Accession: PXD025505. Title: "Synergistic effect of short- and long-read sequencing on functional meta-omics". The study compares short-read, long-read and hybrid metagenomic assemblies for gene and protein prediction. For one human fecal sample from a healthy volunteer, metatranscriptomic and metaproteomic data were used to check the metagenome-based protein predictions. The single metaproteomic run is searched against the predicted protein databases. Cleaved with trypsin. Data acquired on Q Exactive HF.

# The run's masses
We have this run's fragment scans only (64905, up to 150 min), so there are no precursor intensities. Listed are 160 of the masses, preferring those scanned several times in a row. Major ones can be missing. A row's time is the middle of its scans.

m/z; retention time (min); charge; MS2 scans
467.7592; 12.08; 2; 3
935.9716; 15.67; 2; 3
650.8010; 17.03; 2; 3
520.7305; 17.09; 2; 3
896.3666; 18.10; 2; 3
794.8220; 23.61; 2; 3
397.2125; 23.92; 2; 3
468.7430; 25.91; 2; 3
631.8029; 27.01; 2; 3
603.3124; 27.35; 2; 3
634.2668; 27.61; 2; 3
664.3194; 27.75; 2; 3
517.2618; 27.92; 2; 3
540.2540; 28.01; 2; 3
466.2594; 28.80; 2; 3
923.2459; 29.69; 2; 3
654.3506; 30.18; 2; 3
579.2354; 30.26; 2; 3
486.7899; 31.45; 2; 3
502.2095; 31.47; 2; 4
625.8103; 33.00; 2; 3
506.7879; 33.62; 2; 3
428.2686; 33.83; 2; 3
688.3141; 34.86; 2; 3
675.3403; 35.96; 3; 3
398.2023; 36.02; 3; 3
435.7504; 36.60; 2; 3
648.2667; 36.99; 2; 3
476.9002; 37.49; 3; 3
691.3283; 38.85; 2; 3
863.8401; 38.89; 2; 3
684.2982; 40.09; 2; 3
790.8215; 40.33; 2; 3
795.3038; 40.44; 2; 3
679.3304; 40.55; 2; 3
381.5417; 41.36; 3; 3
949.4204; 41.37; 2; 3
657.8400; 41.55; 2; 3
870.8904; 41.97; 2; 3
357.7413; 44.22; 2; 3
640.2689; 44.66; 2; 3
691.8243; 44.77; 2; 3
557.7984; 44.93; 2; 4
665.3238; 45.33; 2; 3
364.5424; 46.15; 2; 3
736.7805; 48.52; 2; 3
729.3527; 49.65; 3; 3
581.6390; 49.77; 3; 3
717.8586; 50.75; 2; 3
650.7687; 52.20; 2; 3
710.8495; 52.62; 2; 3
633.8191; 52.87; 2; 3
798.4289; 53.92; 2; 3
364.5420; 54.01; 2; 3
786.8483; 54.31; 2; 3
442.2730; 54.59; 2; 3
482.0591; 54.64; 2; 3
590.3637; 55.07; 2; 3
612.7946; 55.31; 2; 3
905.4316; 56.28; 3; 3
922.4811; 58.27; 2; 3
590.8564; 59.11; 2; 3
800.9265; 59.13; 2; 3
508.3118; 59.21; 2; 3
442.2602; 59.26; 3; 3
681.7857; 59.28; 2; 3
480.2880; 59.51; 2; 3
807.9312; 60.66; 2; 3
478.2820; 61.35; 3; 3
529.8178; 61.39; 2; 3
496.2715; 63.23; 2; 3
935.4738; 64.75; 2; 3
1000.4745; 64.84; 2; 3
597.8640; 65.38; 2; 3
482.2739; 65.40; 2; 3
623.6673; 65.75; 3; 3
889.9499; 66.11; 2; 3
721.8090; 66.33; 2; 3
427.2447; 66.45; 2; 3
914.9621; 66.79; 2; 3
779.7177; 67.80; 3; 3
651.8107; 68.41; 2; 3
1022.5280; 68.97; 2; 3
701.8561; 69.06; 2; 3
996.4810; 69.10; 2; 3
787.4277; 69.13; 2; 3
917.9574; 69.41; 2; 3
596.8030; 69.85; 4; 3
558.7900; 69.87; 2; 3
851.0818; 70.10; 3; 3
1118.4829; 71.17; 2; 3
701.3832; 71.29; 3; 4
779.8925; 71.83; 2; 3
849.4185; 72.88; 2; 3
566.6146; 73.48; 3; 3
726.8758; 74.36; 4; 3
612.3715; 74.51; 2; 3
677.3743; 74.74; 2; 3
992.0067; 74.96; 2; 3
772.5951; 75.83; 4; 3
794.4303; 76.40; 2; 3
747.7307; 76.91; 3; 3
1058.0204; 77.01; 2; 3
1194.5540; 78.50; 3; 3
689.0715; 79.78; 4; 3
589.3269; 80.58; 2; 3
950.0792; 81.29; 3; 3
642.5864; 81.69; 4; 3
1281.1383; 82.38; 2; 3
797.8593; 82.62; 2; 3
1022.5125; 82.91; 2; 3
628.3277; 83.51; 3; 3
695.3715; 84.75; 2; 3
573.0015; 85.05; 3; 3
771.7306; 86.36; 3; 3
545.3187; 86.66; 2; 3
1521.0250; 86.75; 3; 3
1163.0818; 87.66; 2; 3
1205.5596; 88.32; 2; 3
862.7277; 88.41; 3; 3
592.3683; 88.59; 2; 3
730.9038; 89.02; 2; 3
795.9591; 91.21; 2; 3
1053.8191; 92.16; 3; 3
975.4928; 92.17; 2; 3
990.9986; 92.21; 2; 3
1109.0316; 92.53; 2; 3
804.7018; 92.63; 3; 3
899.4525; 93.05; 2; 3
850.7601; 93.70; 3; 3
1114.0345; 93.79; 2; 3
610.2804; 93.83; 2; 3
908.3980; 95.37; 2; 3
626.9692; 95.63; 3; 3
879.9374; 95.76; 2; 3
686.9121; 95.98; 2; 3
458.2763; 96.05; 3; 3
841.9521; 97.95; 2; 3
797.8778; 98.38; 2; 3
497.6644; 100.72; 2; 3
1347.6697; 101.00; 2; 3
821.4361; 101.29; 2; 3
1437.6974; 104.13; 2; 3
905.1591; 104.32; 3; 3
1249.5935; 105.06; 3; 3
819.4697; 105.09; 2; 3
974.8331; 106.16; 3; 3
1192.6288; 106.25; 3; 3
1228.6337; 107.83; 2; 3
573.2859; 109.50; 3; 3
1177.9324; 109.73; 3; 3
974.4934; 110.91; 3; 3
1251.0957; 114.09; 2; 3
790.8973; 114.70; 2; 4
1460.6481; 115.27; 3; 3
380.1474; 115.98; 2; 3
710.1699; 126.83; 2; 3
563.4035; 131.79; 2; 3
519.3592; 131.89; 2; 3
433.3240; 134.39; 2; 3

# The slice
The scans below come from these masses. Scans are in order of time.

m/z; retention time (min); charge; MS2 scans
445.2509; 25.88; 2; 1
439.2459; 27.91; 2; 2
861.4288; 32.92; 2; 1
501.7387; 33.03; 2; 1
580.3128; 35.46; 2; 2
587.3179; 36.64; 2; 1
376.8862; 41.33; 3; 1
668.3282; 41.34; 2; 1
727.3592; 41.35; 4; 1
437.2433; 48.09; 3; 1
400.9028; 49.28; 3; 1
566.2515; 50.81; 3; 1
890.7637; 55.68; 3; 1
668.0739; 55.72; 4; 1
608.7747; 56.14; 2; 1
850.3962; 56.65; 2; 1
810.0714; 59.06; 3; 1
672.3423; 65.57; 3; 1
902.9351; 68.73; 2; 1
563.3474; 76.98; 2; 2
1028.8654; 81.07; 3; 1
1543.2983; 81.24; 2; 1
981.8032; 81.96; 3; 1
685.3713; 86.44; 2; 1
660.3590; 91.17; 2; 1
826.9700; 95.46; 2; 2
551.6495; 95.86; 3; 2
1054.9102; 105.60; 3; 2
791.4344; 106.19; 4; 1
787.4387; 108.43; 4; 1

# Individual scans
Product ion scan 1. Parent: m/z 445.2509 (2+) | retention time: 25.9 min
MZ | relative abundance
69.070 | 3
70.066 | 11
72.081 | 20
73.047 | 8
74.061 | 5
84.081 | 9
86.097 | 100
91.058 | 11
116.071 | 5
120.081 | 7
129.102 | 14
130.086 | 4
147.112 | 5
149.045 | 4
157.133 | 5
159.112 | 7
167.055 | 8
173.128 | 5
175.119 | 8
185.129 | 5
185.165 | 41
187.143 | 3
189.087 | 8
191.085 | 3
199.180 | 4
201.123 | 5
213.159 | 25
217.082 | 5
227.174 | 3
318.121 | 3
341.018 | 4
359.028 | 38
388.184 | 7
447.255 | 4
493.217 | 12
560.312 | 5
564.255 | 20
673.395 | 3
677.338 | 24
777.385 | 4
Ranked matches:
- IVIASAC[+57.0215]R, high, 98%
Fragment matches: 72.081 = imm(V), 86.097 = imm(L/I), 157.133 = int IA-CO, 175.119 = y1, 185.129 = int IA, 185.165 = a2, 213.159 = b2, 318.121 = y2-NH3, 493.217 = y4, 564.255 = y5, 677.338 = y6

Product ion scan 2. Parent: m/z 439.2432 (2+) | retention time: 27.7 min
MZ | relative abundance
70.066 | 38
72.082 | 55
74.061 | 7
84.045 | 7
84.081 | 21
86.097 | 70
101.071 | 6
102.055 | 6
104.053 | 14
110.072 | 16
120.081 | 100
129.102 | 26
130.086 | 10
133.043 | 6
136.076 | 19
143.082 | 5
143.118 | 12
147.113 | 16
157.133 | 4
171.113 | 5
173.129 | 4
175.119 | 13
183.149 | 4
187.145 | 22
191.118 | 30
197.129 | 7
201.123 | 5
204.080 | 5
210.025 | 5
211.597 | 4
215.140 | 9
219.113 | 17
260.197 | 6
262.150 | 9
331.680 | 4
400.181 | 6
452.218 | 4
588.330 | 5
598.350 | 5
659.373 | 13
Ranked matches:
- FAAAEGAIK, medium, 70%
- anything else, very low, 30%
Fragment matches: 84.045 = imm(E-H2O), 84.081 = imm(K-NH3), 86.097 = imm(L/I), 102.055 = imm(E), 120.081 = imm(F), 129.102 = y1-H2O, 130.086 = y1-NH3, 143.082 = int AA, 147.113 = y1, 191.118 = a2, 219.113 = b2, 260.197 = y2, 588.330 = y6, 659.373 = y7

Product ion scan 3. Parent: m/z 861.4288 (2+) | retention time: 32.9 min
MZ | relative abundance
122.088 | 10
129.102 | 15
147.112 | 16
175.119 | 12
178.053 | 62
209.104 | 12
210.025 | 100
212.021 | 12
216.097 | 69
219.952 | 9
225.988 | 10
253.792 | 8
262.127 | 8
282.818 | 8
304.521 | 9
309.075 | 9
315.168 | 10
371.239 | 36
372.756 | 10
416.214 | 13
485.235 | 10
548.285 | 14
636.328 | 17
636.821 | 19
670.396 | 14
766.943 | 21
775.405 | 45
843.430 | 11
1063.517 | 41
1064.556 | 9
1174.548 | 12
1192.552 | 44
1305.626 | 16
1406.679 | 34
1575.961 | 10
Ranked matches:
- SQVTIEYDDNGKPVR picked at isotope +1, high, 99%
Fragment matches: 175.119 = y1, 216.097 = b2, 315.168 = b3, 371.239 = y3, 416.214 = b4, 670.396 = y6, 1063.517 = y9, 1174.548 = y10-H2O, 1192.552 = y10, 1305.626 = y11, 1406.679 = y12

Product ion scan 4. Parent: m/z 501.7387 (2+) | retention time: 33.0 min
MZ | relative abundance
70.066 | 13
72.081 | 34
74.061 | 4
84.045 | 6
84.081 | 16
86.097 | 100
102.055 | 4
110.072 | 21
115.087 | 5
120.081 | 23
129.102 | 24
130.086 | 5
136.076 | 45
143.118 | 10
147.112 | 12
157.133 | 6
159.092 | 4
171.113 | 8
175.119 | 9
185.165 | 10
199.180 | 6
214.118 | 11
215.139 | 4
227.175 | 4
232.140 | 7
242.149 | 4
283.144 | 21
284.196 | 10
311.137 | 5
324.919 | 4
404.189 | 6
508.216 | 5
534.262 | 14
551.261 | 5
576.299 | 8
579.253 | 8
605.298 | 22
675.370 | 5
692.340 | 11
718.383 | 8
Ranked matches:
- YFLANC[+57.0215]SK, medium, 75%
- anything else, very low, 25%
Fragment matches: 84.081 = imm(K-NH3), 86.097 = imm(L/I), 120.081 = imm(F), 129.102 = y1-H2O, 130.086 = y1-NH3, 136.076 = imm(Y), 147.112 = y1, 283.144 = a2, 311.137 = b2, 508.216 = y4, 579.253 = y5, 692.340 = y6

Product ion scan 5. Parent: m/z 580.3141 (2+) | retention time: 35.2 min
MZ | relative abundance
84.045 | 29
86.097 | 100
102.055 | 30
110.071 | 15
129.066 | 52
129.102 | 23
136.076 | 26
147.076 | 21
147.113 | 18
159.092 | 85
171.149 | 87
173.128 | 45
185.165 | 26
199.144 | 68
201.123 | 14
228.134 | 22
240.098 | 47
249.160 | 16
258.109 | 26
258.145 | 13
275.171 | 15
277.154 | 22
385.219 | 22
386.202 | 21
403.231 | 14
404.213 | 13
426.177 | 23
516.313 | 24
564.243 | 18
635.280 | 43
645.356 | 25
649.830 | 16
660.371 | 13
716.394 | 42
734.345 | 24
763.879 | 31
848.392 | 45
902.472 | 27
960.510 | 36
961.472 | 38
Ranked matches:
- VVINVAC[+57.0215]GEAK, fairly high, 90%
Fragment matches: 84.045 = imm(E-H2O), 86.097 = imm(L/I), 102.055 = imm(E), 129.102 = y1-H2O, 147.113 = y1, 171.149 = a2, 199.144 = b2, 201.123 = y2-NH3, 240.098 = int GEA-H2O, 258.109 = int GEA, 386.202 = y4-H2O, 404.213 = y4, 564.243 = y5, 635.280 = y6, 734.345 = y7, 848.392 = y8, 961.472 = y9

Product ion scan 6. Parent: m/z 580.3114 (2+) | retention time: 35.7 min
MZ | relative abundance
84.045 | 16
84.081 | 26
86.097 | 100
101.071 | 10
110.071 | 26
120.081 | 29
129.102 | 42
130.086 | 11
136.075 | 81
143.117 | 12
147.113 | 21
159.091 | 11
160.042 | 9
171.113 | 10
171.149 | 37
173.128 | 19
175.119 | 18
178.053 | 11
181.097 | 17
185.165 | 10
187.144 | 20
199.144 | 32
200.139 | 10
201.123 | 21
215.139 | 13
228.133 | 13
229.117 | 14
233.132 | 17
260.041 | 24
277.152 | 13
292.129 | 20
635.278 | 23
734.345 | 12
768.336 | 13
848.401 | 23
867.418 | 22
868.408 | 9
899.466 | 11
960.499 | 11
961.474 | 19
The same precursor as scan 5. Shared peaks include scan 5's b2, y1, y6, y7, y8 and y9.
Ranked matches:
- VVINVAC[+57.0215]GEAK, high, 99%
Fragment matches: 84.045 = imm(E-H2O), 84.081 = imm(K-NH3), 86.097 = imm(L/I), 129.102 = y1-H2O, 130.086 = y1-NH3, 147.113 = y1, 171.149 = a2, 199.144 = b2, 200.139 = y2-H2O, 201.123 = y2-NH3, 635.278 = y6, 734.345 = y7, 848.401 = y8, 961.474 = y9

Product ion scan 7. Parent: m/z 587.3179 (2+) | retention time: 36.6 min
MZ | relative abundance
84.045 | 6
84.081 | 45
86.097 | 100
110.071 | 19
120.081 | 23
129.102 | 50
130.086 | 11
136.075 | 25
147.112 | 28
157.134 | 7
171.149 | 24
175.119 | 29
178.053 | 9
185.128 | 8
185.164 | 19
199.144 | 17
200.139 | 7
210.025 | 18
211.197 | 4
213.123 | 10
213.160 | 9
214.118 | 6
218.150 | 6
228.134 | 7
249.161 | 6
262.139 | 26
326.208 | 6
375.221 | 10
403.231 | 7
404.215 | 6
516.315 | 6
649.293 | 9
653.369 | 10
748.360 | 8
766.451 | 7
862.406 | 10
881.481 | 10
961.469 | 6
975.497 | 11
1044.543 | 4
Against scan 5, the neutral mass is about 14.01 Da heavier. The peaks in common include that scan's b2, y1 and y4. Shifted by that mass: that scan's y6 to 649.293, y7 to 748.360, y8 to 862.406, y9 to 975.497.
Ranked matches:
- VVINVAC[+71.0371]GEAK, medium, 75%
- anything else, very low, 25%
Fragment matches: 84.045 = imm(E-H2O), 84.081 = imm(K-NH3), 86.097 = imm(L/I), 129.102 = y1-H2O, 130.086 = y1-NH3, 147.112 = y1, 171.149 = a2, 199.144 = b2, 200.139 = y2-H2O, 218.150 = y2, 404.215 = y4, 649.293 = y6, 748.360 = y7, 862.406 = y8, 975.497 = y9

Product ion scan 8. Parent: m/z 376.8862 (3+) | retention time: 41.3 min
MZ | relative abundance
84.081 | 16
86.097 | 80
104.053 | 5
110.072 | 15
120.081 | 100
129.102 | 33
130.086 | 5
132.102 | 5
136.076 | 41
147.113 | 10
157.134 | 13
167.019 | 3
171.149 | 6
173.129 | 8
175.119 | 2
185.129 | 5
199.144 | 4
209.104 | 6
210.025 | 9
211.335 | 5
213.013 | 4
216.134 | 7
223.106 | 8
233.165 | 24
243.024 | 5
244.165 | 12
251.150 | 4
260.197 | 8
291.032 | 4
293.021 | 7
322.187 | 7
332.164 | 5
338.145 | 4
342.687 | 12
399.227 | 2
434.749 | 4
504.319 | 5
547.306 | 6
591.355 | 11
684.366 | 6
Ranked matches:
- FIAIHAESKL, fairly high, 90%
Fragment matches: 84.081 = imm(K-NH3), 86.097 = imm(L/I), 110.072 = imm(H), 120.081 = imm(F), 132.102 = y1, 157.134 = int IA-CO, 185.129 = int IA, 209.104 = int HA, 216.134 = int SK, 233.165 = a2, 251.150 = int IH, 260.197 = y2, 322.187 = int AIH, 338.145 = int HAE, 342.687 = y6++, 399.227 = y7++, 434.749 = y8++, 547.306 = y5, 684.366 = y6

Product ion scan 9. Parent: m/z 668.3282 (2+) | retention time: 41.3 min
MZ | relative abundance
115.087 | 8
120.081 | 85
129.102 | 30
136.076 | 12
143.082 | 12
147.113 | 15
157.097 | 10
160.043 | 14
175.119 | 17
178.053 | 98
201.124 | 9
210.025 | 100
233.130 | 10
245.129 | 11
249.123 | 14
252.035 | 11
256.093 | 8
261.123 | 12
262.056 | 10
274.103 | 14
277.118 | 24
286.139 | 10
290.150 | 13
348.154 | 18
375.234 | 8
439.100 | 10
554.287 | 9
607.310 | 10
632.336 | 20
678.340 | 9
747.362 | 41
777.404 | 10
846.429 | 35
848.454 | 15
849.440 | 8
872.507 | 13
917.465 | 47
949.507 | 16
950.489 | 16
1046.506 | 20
Ranked matches:
- AAFEAVDQETVR, high, 99%
Fragment matches: 115.087 = a2, 120.081 = imm(F), 143.082 = b2, 175.119 = y1, 286.139 = int AVD, 290.150 = b3, 348.154 = int AFE, 375.234 = y3, 632.336 = y5, 747.362 = y6, 846.429 = y7, 917.465 = y8, 1046.506 = y9

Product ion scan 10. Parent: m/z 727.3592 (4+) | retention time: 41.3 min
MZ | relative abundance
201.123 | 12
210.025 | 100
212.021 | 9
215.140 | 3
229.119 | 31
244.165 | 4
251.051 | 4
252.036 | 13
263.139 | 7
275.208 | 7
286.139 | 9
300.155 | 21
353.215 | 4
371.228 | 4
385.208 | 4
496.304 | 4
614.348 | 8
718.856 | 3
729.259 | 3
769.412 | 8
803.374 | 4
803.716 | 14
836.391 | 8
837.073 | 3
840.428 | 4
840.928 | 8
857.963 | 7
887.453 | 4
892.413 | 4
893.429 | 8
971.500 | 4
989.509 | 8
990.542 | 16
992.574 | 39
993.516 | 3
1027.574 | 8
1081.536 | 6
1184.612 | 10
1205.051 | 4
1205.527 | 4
Ranked matches:
- IDAVVC[+57.0215]STQHDPDVTQEQIHEDIKK picked at isotope +1, medium, 80%
- anything else, very low, 20%
Fragment matches: 201.123 = a2, 229.119 = b2, 275.208 = y2, 286.139 = int DAV, 300.155 = b3, 385.208 = y6++, 614.348 = y5-H2O, 769.412 = y6, 803.374 = y20+++, 836.391 = y21+++, 840.428 = y14++, 840.928 = y14++ isotope, 993.516 = y8-NH3

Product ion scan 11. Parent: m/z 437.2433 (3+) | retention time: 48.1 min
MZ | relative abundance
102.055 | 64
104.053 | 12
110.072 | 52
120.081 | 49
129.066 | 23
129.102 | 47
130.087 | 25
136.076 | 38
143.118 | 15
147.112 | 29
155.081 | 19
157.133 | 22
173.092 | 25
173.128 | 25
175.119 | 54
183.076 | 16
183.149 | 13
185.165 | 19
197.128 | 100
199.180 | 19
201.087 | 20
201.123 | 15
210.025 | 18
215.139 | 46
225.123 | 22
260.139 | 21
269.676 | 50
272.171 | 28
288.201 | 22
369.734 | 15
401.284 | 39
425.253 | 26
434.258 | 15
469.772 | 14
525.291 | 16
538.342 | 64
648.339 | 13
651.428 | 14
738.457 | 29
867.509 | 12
Ranked matches:
- ELEAESIHIIR, high, 99%
Fragment matches: 102.055 = a1, 110.072 = imm(H), 173.092 = int EA-CO, 173.128 = int SI-CO, 175.119 = y1, 183.076 = int EA-H2O, 201.087 = int EA, 201.123 = int SI, 215.139 = a2, 225.123 = b2-H2O, 269.676 = y4++, 288.201 = y2, 369.734 = y6++, 401.284 = y3, 425.253 = y7-H2O++, 434.258 = y7++, 469.772 = y8++, 525.291 = y9-H2O++, 538.342 = y4, 651.428 = y5, 738.457 = y6, 867.509 = y7

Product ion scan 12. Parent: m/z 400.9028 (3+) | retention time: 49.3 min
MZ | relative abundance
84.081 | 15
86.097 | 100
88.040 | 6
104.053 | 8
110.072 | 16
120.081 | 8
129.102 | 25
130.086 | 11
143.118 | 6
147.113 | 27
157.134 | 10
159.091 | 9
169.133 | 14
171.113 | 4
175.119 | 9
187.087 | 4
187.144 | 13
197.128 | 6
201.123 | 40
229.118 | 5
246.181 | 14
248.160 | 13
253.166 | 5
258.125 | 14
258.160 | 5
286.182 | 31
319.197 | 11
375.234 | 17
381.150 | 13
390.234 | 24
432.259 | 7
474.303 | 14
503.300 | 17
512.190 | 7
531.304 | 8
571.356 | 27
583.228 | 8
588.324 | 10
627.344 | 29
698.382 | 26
Ranked matches:
- LRLEDALAATK, high, 99%
Fragment matches: 84.081 = imm(K-NH3), 86.097 = imm(L/I), 88.040 = imm(D), 129.102 = y1-H2O, 130.086 = y1-NH3, 147.113 = y1, 248.160 = y2, 253.166 = b2-NH3, 319.197 = y3, 390.234 = y4, 627.344 = b5, 698.382 = b6
Probably mixed in: DQHMAIAWVK/3 at m/z 400.21, with 246.181 = y2, 381.150 = b3, 432.259 = y3, 503.300 = y4, 512.190 = b4, 583.228 = b5

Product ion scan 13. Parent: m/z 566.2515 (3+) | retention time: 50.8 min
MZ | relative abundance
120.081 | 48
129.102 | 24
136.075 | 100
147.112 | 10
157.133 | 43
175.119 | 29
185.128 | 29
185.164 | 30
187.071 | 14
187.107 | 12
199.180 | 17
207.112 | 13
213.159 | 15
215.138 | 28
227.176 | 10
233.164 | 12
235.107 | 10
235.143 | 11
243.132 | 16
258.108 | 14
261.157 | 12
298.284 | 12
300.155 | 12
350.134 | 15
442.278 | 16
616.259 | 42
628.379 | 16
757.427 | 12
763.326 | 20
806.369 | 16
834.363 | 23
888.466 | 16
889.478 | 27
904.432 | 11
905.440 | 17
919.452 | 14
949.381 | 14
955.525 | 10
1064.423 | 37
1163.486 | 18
Ranked matches:
- LADAYVDDAFGSC[+57.0215]HR, high, 99%
Fragment matches: 120.081 = imm(F), 136.075 = imm(Y), 157.133 = a2, 175.119 = y1, 185.128 = b2, 187.071 = int AD, 207.112 = int AY-CO, 235.107 = int AY, 258.108 = int ADA, 300.155 = b3, 350.134 = int DAY, 616.259 = y5, 763.326 = y6, 834.363 = y7, 949.381 = y8, 1064.423 = y9, 1163.486 = y10

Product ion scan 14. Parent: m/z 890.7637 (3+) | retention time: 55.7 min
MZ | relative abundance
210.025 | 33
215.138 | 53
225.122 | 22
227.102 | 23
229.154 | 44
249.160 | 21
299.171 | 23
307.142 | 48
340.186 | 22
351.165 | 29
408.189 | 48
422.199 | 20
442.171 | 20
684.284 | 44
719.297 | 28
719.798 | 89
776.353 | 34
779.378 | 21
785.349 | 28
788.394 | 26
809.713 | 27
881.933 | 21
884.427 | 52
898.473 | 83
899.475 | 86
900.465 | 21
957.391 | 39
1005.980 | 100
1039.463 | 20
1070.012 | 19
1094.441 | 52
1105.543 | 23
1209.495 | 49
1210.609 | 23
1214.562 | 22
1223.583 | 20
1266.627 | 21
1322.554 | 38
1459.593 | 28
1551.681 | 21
Ranked matches:
- ELGC[+57.0215]AKPEIVLHLDHGDTFETC[+57.0215]K picked at isotope +1, fairly high, 90%
Fragment matches: 215.138 = a2, 225.122 = b2-H2O, 227.102 = int PE, 307.142 = y2, 340.186 = int PEI, 408.189 = y3, 442.171 = b4-H2O, 785.349 = y6, 788.394 = b14++, 809.713 = y21+++, 884.427 = parent-H2O+++, 957.391 = y8, 1005.980 = y17++, 1070.012 = y18++, 1094.441 = y9, 1105.543 = y19++, 1209.495 = y10, 1322.554 = y11, 1459.593 = y12

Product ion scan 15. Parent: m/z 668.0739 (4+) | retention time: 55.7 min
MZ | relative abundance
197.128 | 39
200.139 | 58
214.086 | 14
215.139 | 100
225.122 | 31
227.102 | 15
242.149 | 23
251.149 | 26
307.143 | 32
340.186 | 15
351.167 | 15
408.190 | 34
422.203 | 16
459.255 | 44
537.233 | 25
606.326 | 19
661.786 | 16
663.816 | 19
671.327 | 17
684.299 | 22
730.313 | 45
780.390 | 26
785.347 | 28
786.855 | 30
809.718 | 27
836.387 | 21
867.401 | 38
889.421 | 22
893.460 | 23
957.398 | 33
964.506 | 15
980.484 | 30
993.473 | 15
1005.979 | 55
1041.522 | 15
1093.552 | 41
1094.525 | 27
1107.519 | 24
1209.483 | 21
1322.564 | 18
Ranked matches:
- ELGC[+57.0215]AKPEIVLHLDHGDTFETC[+57.0215]K, high, 99%
Fragment matches: 200.139 = int AK, 215.139 = a2, 225.122 = b2-H2O, 227.102 = int PE, 251.149 = int LH, 307.143 = y2, 340.186 = int PEI, 408.190 = y3, 537.233 = y4, 661.786 = y11++, 663.816 = parent-NH3++++, 684.299 = y5, 730.313 = y12++, 785.347 = y6, 786.855 = y13++, 809.718 = y21+++, 836.387 = y14++, 867.401 = b8-H2O, 957.398 = y8, 980.484 = b9-H2O, 1005.979 = y17++, 1209.483 = y10, 1322.564 = y11

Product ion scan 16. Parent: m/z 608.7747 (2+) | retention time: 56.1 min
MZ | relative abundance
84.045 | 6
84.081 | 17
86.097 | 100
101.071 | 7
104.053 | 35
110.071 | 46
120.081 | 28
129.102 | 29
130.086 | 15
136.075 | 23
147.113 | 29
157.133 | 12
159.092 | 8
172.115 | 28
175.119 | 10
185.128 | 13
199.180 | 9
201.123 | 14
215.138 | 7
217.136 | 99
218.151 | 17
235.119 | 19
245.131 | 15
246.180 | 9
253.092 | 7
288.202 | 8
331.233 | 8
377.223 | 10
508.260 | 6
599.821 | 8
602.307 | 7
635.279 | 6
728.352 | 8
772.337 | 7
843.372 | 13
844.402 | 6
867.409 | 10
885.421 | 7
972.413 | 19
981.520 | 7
Ranked matches:
- MLEDGYMMVK, high, 99%
Fragment matches: 84.045 = imm(E-H2O), 84.081 = imm(K-NH3), 86.097 = imm(L/I), 104.053 = imm(M), 129.102 = y1-H2O, 130.086 = y1-NH3, 136.075 = imm(Y), 147.113 = y1, 217.136 = a2, 245.131 = b2, 246.180 = y2, 377.223 = y3, 508.260 = y4, 728.352 = y6, 843.372 = y7, 972.413 = y8

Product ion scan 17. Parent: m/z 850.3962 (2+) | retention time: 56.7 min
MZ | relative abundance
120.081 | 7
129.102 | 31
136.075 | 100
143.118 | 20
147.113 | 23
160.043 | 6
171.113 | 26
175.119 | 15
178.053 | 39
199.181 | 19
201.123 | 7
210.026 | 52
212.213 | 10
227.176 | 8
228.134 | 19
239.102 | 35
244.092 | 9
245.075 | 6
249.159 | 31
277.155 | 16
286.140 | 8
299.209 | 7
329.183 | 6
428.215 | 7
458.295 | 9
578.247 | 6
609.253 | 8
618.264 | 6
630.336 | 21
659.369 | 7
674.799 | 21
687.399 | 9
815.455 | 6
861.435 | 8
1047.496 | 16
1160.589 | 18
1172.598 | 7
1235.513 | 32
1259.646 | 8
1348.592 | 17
Ranked matches:
- GLDEYKDENGNIIYG, fairly high, 90%
Fragment matches: 136.075 = imm(Y), 143.118 = a2, 171.113 = b2, 239.102 = y2, 286.140 = b3, 578.247 = b5, 609.253 = b11-H2O++, 618.264 = b11++, 674.799 = b12++, 1235.513 = b11, 1348.592 = b12

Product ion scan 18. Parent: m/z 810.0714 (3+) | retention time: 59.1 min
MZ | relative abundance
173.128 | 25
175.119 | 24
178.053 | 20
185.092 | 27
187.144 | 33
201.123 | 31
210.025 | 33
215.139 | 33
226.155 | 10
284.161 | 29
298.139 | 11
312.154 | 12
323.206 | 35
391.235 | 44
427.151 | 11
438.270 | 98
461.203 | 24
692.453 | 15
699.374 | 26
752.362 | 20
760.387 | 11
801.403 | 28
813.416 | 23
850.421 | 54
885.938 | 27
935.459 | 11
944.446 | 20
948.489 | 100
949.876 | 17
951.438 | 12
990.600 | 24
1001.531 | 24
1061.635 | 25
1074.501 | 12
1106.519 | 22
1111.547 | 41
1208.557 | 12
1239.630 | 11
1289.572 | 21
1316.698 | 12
Ranked matches:
- ASGNDIVAPYAEKYPNSTFVAGR picked at isotope +1, fairly high, 90%
Fragment matches: 175.119 = y1, 427.151 = b5-H2O, 461.203 = int PYAE, 752.362 = int PYAEKY, 850.421 = y15++, 885.938 = y16++, 935.459 = y17++, 948.489 = y9, 1111.547 = y10, 1239.630 = y11

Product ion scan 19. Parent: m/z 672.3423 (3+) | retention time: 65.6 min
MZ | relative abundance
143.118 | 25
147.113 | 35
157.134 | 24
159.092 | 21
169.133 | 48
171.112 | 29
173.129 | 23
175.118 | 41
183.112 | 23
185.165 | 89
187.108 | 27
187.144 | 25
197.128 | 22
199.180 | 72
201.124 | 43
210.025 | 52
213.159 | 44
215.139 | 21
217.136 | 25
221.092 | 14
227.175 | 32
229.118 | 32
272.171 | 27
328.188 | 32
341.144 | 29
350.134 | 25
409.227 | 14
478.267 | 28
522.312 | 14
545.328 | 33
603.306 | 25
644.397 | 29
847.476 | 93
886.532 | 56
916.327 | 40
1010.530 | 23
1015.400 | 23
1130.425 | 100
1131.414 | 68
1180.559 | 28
Ranked matches:
- LIEVEYEEYPVEIHPR, fairly high, 90%
Fragment matches: 175.118 = y1, 199.180 = a2, 227.175 = b2, 272.171 = y2, 409.227 = y3, 522.312 = y4, 847.476 = y7, 1010.530 = y8

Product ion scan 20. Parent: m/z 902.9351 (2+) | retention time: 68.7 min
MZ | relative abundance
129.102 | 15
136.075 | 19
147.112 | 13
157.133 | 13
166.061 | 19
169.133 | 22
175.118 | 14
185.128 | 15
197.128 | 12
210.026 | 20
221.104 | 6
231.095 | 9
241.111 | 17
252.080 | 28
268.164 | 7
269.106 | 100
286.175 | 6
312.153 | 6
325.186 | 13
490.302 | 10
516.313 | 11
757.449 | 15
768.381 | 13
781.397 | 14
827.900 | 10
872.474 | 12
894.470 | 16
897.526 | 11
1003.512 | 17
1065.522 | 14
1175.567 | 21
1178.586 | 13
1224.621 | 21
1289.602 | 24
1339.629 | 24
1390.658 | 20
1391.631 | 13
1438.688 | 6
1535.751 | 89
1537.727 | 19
Ranked matches:
- ALTETNGDMDAAVEVLR, fairly high, 90%
Fragment matches: 157.133 = a2, 175.118 = y1, 185.128 = b2, 268.164 = b3-H2O, 286.175 = b3, 516.313 = y4, 757.449 = y7, 872.474 = y8, 1003.512 = y9, 1175.567 = y11, 1289.602 = y12, 1390.658 = y13

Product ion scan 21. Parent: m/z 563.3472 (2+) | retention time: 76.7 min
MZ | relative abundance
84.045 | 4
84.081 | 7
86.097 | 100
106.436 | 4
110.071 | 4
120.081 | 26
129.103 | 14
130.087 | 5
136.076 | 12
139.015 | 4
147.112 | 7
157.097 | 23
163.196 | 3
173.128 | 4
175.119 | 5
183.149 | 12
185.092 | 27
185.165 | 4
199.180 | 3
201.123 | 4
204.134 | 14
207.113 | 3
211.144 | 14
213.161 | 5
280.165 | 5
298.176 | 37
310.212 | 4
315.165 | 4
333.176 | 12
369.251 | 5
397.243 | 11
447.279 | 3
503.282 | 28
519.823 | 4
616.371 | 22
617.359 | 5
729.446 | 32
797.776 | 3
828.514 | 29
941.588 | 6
Ranked matches:
- SPLVLLGLEGK, high, 99%
Fragment matches: 84.045 = imm(E-H2O), 84.081 = imm(K-NH3), 86.097 = imm(L/I), 129.103 = y1-H2O, 130.087 = y1-NH3, 147.112 = y1, 157.097 = a2, 183.149 = int PL-CO, 185.092 = b2, 185.165 = int LV-CO, 204.134 = y2, 211.144 = int PL, 213.161 = int LV, 280.165 = b3-H2O, 298.176 = b3, 310.212 = int PLV, 315.165 = y3-H2O, 333.176 = y3, 369.251 = a4, 397.243 = b4, 503.282 = y5, 519.823 = y10++, 616.371 = y6, 729.446 = y7, 828.514 = y8, 941.588 = y9

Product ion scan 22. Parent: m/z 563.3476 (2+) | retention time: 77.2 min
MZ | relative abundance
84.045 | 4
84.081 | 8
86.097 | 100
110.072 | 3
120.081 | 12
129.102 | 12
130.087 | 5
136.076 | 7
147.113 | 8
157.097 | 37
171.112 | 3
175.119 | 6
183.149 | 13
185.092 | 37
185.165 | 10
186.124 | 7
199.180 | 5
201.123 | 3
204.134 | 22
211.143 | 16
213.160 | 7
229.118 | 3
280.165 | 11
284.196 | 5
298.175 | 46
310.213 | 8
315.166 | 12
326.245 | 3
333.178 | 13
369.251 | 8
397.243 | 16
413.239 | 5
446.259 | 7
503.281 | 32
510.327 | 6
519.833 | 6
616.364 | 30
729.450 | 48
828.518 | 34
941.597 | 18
Same precursor as scan 21. Shared peaks include scan 21's y2, y3, y5, y6, y7, y8, y9 and y10++.
Ranked matches:
- SPLVLLGLEGK, high, 99%
Fragment matches: 84.045 = imm(E-H2O), 84.081 = imm(K-NH3), 86.097 = imm(L/I), 129.102 = y1-H2O, 130.087 = y1-NH3, 147.113 = y1, 157.097 = a2, 171.112 = int LG, 183.149 = int PL-CO, 185.092 = b2, 185.165 = int LV-CO, 186.124 = y2-H2O, 204.134 = y2, 211.143 = int PL, 213.160 = int LV, 280.165 = b3-H2O, 284.196 = int LLG, 298.175 = b3, 310.213 = int PLV, 315.166 = y3-H2O, 326.245 = int LVL, 333.178 = y3, 369.251 = a4, 397.243 = b4, 413.239 = int LGLE, 446.259 = y4, 503.281 = y5, 510.327 = b5, 519.833 = y10++, 616.364 = y6, 729.450 = y7, 828.518 = y8, 941.597 = y9

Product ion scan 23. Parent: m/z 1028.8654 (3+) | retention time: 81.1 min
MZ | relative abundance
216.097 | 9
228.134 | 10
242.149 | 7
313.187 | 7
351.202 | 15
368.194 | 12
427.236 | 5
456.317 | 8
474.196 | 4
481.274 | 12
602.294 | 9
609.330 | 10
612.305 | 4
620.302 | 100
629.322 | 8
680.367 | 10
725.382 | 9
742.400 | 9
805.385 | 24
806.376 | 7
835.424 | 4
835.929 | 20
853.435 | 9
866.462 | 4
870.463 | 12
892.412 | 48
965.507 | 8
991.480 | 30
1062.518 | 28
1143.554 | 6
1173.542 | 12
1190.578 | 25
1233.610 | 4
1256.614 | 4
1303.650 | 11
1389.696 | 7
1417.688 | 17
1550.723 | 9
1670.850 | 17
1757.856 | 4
Ranked matches:
- LNTTQALGALQSQSPGVNIQAVSGQPGDGFK picked at isotope +1, fairly high, 95%
Fragment matches: 216.097 = int NT, 228.134 = b2, 242.149 = int LQ, 313.187 = int QAL, 351.202 = y3, 368.194 = int PGVN, 474.196 = int PGDGF, 481.274 = int PGVNI, 602.294 = y6-H2O, 609.330 = int PGVNIQ, 612.305 = b6-NH3, 620.302 = y6, 629.322 = b6, 725.382 = b7-NH3, 742.400 = b7, 805.385 = y8, 835.929 = y17++, 853.435 = b9-NH3, 870.463 = b9, 892.412 = y9, 991.480 = y10, 1062.518 = y11, 1173.542 = y12-NH3, 1190.578 = y12, 1303.650 = y13, 1417.688 = y14, 1670.850 = y17, 1757.856 = y18

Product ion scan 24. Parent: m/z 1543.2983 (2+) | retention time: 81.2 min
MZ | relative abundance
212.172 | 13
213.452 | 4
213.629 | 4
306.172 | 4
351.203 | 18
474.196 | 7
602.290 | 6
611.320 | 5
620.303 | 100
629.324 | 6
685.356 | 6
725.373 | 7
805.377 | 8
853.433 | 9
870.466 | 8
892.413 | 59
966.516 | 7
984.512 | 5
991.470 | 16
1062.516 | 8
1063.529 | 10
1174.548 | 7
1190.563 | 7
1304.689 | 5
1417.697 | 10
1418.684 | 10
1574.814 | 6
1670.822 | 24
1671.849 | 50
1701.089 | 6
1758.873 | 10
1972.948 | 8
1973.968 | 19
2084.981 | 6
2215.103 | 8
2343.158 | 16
Ranked matches:
- LNTTQALGALQSQSPGVN[+0.9840]IQAVSGQPGDGFK picked at isotope +1, medium, 75%
- LNTTQALGALQSQ[+0.9840]SPGVNIQAVSGQPGDGFK picked at isotope +1, very low, 5%
- anything else, very low, 20%
Fragment matches (first sequence): 351.203 = y3, 474.196 = int PGDGF, 602.290 = y6-H2O, 611.320 = b6-H2O, 620.303 = y6, 629.324 = b6, 725.373 = b7-NH3, 805.377 = y8, 853.433 = b9-NH3, 870.466 = b9, 892.413 = y9, 966.516 = b10-NH3, 991.470 = y10, 1062.516 = y11, 1063.529 = y11 isotope, 1190.563 = y12, 1418.684 = y14, 1671.849 = y17, 1758.873 = y18, 1973.968 = y20, 2084.981 = y21-NH3, 2215.103 = y22, 2343.158 = y24

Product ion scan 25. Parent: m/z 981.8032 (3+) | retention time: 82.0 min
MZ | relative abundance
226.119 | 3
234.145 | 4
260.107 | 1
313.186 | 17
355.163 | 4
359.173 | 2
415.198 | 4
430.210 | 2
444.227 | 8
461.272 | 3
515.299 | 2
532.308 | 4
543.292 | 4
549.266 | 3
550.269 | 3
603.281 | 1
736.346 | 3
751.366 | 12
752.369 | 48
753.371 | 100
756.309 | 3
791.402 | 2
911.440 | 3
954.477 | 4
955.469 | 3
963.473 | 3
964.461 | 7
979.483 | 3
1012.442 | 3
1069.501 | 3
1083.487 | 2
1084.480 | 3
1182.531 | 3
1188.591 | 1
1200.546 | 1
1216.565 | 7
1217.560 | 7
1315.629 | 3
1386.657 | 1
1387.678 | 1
Ranked matches:
- AIQMVPQESQADQQAVFDYC[+57.0215]VANISK picked at isotope +3, medium, 80%
- anything else, very low, 20%
Fragment matches: 234.145 = y2, 313.186 = b3, 355.163 = int PQE, 359.173 = int QMV, 444.227 = b4, 461.272 = y4, 515.299 = a5, 532.308 = y5, 543.292 = b5, 751.366 = b7-NH3, 752.369 = b7-NH3 isotope, 753.371 = b7-NH3 2nd isotope, 791.402 = y7, 954.477 = y8, 1069.501 = y9, 1216.565 = y10, 1217.560 = y10 isotope, 1315.629 = y11, 1386.657 = y12

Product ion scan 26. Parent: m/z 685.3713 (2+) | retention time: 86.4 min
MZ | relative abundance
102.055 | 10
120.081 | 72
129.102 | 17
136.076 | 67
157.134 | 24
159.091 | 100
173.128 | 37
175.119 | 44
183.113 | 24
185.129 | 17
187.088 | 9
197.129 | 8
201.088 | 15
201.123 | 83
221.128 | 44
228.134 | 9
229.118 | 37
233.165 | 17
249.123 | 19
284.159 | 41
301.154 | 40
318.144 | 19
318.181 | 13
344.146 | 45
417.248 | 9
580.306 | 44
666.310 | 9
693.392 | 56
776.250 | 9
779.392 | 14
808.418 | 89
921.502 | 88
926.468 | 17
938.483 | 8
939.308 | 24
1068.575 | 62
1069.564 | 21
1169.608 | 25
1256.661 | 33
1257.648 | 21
Ranked matches:
- ISTFLDIYIER, high, 99%
Fragment matches: 102.055 = imm(E), 120.081 = imm(F), 136.076 = imm(Y), 173.128 = a2, 175.119 = y1, 183.113 = b2-H2O, 201.123 = b2, 221.128 = int TF-CO, 229.118 = int LD, 249.123 = int TF, 284.159 = b3-H2O, 417.248 = y3, 580.306 = y4, 693.392 = y5, 808.418 = y6, 921.502 = y7, 1068.575 = y8, 1169.608 = y9, 1256.661 = y10

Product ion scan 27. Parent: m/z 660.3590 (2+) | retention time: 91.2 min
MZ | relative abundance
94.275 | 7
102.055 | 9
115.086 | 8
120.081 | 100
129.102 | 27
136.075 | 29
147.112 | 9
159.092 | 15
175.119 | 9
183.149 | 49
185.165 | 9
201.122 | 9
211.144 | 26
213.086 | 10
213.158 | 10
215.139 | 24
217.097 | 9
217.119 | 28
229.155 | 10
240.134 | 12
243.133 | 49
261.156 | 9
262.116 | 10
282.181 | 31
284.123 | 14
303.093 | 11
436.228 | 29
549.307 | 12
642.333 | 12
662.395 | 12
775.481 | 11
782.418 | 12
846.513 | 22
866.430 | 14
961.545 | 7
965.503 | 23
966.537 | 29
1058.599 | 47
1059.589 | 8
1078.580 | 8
Ranked matches:
- FNPDALLIGFGR, high, 99%
Fragment matches: 120.081 = imm(F), 175.119 = y1, 262.116 = b2, 284.123 = int PDA, 436.228 = y4, 549.307 = y5, 662.395 = y6, 775.481 = y7, 846.513 = y8, 961.545 = y9, 1058.599 = y10

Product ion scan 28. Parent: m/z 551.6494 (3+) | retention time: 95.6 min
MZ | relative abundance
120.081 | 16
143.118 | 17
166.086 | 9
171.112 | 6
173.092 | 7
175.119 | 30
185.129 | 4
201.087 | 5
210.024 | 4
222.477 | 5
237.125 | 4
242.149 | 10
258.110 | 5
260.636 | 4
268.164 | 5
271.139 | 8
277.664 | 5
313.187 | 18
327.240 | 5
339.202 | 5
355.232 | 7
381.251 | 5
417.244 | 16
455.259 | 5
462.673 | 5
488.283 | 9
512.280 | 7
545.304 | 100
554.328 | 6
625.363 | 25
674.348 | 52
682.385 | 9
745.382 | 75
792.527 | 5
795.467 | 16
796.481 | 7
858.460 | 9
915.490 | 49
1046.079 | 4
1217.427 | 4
Ranked matches:
- IGIAAQALGIAEGALER, high, 99%
Fragment matches: 143.118 = a2, 171.112 = b2, 173.092 = int AE-CO, 175.119 = y1, 185.129 = int IA, 201.087 = int AE, 242.149 = int GIA, 258.110 = int AEG, 271.139 = int AAQ, 313.187 = int QAL, 327.240 = a4, 355.232 = b4, 417.244 = y3, 488.283 = y4, 545.304 = y5, 554.328 = b6, 625.363 = b7, 674.348 = y6, 745.382 = y7, 795.467 = b9, 858.460 = y8, 915.490 = y9

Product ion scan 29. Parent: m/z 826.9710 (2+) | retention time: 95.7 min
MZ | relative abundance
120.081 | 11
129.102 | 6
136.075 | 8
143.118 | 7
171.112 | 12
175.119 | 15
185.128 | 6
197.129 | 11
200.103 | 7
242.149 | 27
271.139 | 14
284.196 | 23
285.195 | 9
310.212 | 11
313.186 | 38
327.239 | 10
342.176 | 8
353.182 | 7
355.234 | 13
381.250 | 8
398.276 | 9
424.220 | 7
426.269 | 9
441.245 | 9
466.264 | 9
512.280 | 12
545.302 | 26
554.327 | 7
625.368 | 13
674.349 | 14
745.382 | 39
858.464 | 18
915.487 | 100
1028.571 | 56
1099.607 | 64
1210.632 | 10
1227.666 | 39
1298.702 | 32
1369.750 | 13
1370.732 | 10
The same neutral mass as scan 28, at another charge and at about the same time. Recurring here: scan 28's b6, b7, y1, y5, y6, y7, y8 and y9.
Ranked matches:
- IGIAAQALGIAEGALER, high, 99%
Fragment matches: 143.118 = a2, 171.112 = b2, 175.119 = y1, 185.128 = int IA, 200.103 = int AQ, 242.149 = int GIA, 271.139 = int AAQ, 284.196 = b3, 313.186 = int QAL, 327.239 = a4, 342.176 = int AAQA, 355.234 = b4, 398.276 = a5, 426.269 = b5, 545.302 = y5, 554.327 = b6, 625.368 = b7, 674.349 = y6, 745.382 = y7, 858.464 = y8, 915.487 = y9, 1028.571 = y10, 1099.607 = y11, 1210.632 = y12-NH3, 1227.666 = y12, 1298.702 = y13, 1369.750 = y14

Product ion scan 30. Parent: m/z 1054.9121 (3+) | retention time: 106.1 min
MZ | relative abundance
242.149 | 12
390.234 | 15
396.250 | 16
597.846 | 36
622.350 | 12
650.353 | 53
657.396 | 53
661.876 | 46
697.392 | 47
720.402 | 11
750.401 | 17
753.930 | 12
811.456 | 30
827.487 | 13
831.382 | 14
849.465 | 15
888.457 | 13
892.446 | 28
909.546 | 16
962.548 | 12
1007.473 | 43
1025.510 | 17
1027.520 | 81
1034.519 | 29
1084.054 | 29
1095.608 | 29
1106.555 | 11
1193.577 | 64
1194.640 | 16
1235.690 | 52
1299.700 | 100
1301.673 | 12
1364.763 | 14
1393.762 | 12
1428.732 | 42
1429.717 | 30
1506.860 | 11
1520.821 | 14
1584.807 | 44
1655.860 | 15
Ranked matches:
- ELGVKPLATWVAGALAGVEPEVM[+15.9949]GLGPIAATK picked at isotope +1, fairly high, 90%
Fragment matches: 242.149 = int GAL, 390.234 = y4, 597.846 = b11++, 650.353 = y13++, 657.396 = y7, 661.876 = b13++, 697.392 = b14++, 753.930 = b15++, 827.487 = y9, 909.546 = b9, 1095.608 = b10, 1235.690 = y13-CH4SO, 1299.700 = y13, 1393.762 = b14, 1428.732 = y14, 1506.860 = b15, 1520.821 = y16-CH4SO, 1584.807 = y16, 1655.860 = y17

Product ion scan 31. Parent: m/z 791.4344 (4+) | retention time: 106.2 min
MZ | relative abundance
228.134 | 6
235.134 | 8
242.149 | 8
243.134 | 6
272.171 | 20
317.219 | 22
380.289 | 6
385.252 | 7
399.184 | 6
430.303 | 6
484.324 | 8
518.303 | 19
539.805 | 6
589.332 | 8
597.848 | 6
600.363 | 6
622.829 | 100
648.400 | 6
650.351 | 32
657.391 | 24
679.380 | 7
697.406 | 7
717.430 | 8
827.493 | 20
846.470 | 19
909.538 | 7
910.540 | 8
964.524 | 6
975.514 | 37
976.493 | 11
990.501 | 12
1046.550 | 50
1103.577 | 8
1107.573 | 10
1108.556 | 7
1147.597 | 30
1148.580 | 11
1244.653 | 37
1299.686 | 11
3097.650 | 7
Ranked matches:
- ELGVKPLATWVAGALAGVEPEVM[+15.9949]GLGPIAATK picked at isotope +1, fairly high, 90%
Fragment matches: 228.134 = int VAG, 242.149 = int GAL, 243.134 = b2, 539.805 = b10-NH3++, 589.332 = b11-NH3++, 597.848 = b11++, 600.363 = y6, 650.351 = y13++, 657.391 = y7, 697.406 = b14++, 827.493 = y9, 909.538 = b9, 910.540 = b9 isotope, 975.514 = y21-H2O++, 1244.653 = b25-NH3++, 1299.686 = y13

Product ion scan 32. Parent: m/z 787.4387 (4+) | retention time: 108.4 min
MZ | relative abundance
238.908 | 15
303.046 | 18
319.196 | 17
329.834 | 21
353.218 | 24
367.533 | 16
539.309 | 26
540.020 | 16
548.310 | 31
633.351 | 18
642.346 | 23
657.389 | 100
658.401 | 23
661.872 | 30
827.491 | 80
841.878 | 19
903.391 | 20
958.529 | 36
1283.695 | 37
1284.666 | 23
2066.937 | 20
Ranked matches:
- ELGVKPLATWVAGALAGVEPEVMGLGPIAATK picked at isotope +1, low, 60%
- anything else, low, 40%
Fragment matches: 319.196 = y3, 353.218 = int PIAA, 539.309 = b10-H2O++, 548.310 = b10++, 633.351 = y13-H2O++, 642.346 = y13++, 657.389 = y7, 661.872 = b13++, 827.491 = y9, 958.529 = y10, 1283.695 = y13

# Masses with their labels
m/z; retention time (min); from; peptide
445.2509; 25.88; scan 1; IVIASAC[+57.0215]R
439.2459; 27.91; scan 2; FAAAEGAIK (uncertain)
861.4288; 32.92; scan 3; SQVTIEYDDNGKPVR picked at isotope +1
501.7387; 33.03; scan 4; YFLANC[+57.0215]SK (uncertain)
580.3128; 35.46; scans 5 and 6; VVINVAC[+57.0215]GEAK
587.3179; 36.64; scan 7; VVINVAC[+71.0371]GEAK (uncertain)
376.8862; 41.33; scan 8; FIAIHAESKL
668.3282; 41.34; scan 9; AAFEAVDQETVR
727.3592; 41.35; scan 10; IDAVVC[+57.0215]STQHDPDVTQEQIHEDIKK picked at isotope +1 (uncertain)
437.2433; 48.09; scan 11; ELEAESIHIIR
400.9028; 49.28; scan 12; LRLEDALAATK
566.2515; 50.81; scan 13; LADAYVDDAFGSC[+57.0215]HR
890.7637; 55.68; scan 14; ELGC[+57.0215]AKPEIVLHLDHGDTFETC[+57.0215]K picked at isotope +1
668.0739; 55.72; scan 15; ELGC[+57.0215]AKPEIVLHLDHGDTFETC[+57.0215]K
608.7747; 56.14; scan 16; MLEDGYMMVK
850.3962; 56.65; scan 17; GLDEYKDENGNIIYG
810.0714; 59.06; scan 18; ASGNDIVAPYAEKYPNSTFVAGR picked at isotope +1
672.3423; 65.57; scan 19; LIEVEYEEYPVEIHPR
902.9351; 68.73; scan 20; ALTETNGDMDAAVEVLR
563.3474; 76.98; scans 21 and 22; SPLVLLGLEGK
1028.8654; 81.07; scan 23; LNTTQALGALQSQSPGVNIQAVSGQPGDGFK picked at isotope +1
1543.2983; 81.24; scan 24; LNTTQALGALQSQSPGVN[+0.9840]IQAVSGQPGDGFK picked at isotope +1 (uncertain)
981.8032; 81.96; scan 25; AIQMVPQESQADQQAVFDYC[+57.0215]VANISK picked at isotope +3 (uncertain)
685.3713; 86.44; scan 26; ISTFLDIYIER
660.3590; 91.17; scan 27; FNPDALLIGFGR
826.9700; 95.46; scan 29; IGIAAQALGIAEGALER
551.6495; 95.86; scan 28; IGIAAQALGIAEGALER
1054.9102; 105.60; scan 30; ELGVKPLATWVAGALAGVEPEVM[+15.9949]GLGPIAATK picked at isotope +1
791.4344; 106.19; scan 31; ELGVKPLATWVAGALAGVEPEVM[+15.9949]GLGPIAATK picked at isotope +1
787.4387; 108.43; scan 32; ELGVKPLATWVAGALAGVEPEVMGLGPIAATK picked at isotope +1 (uncertain)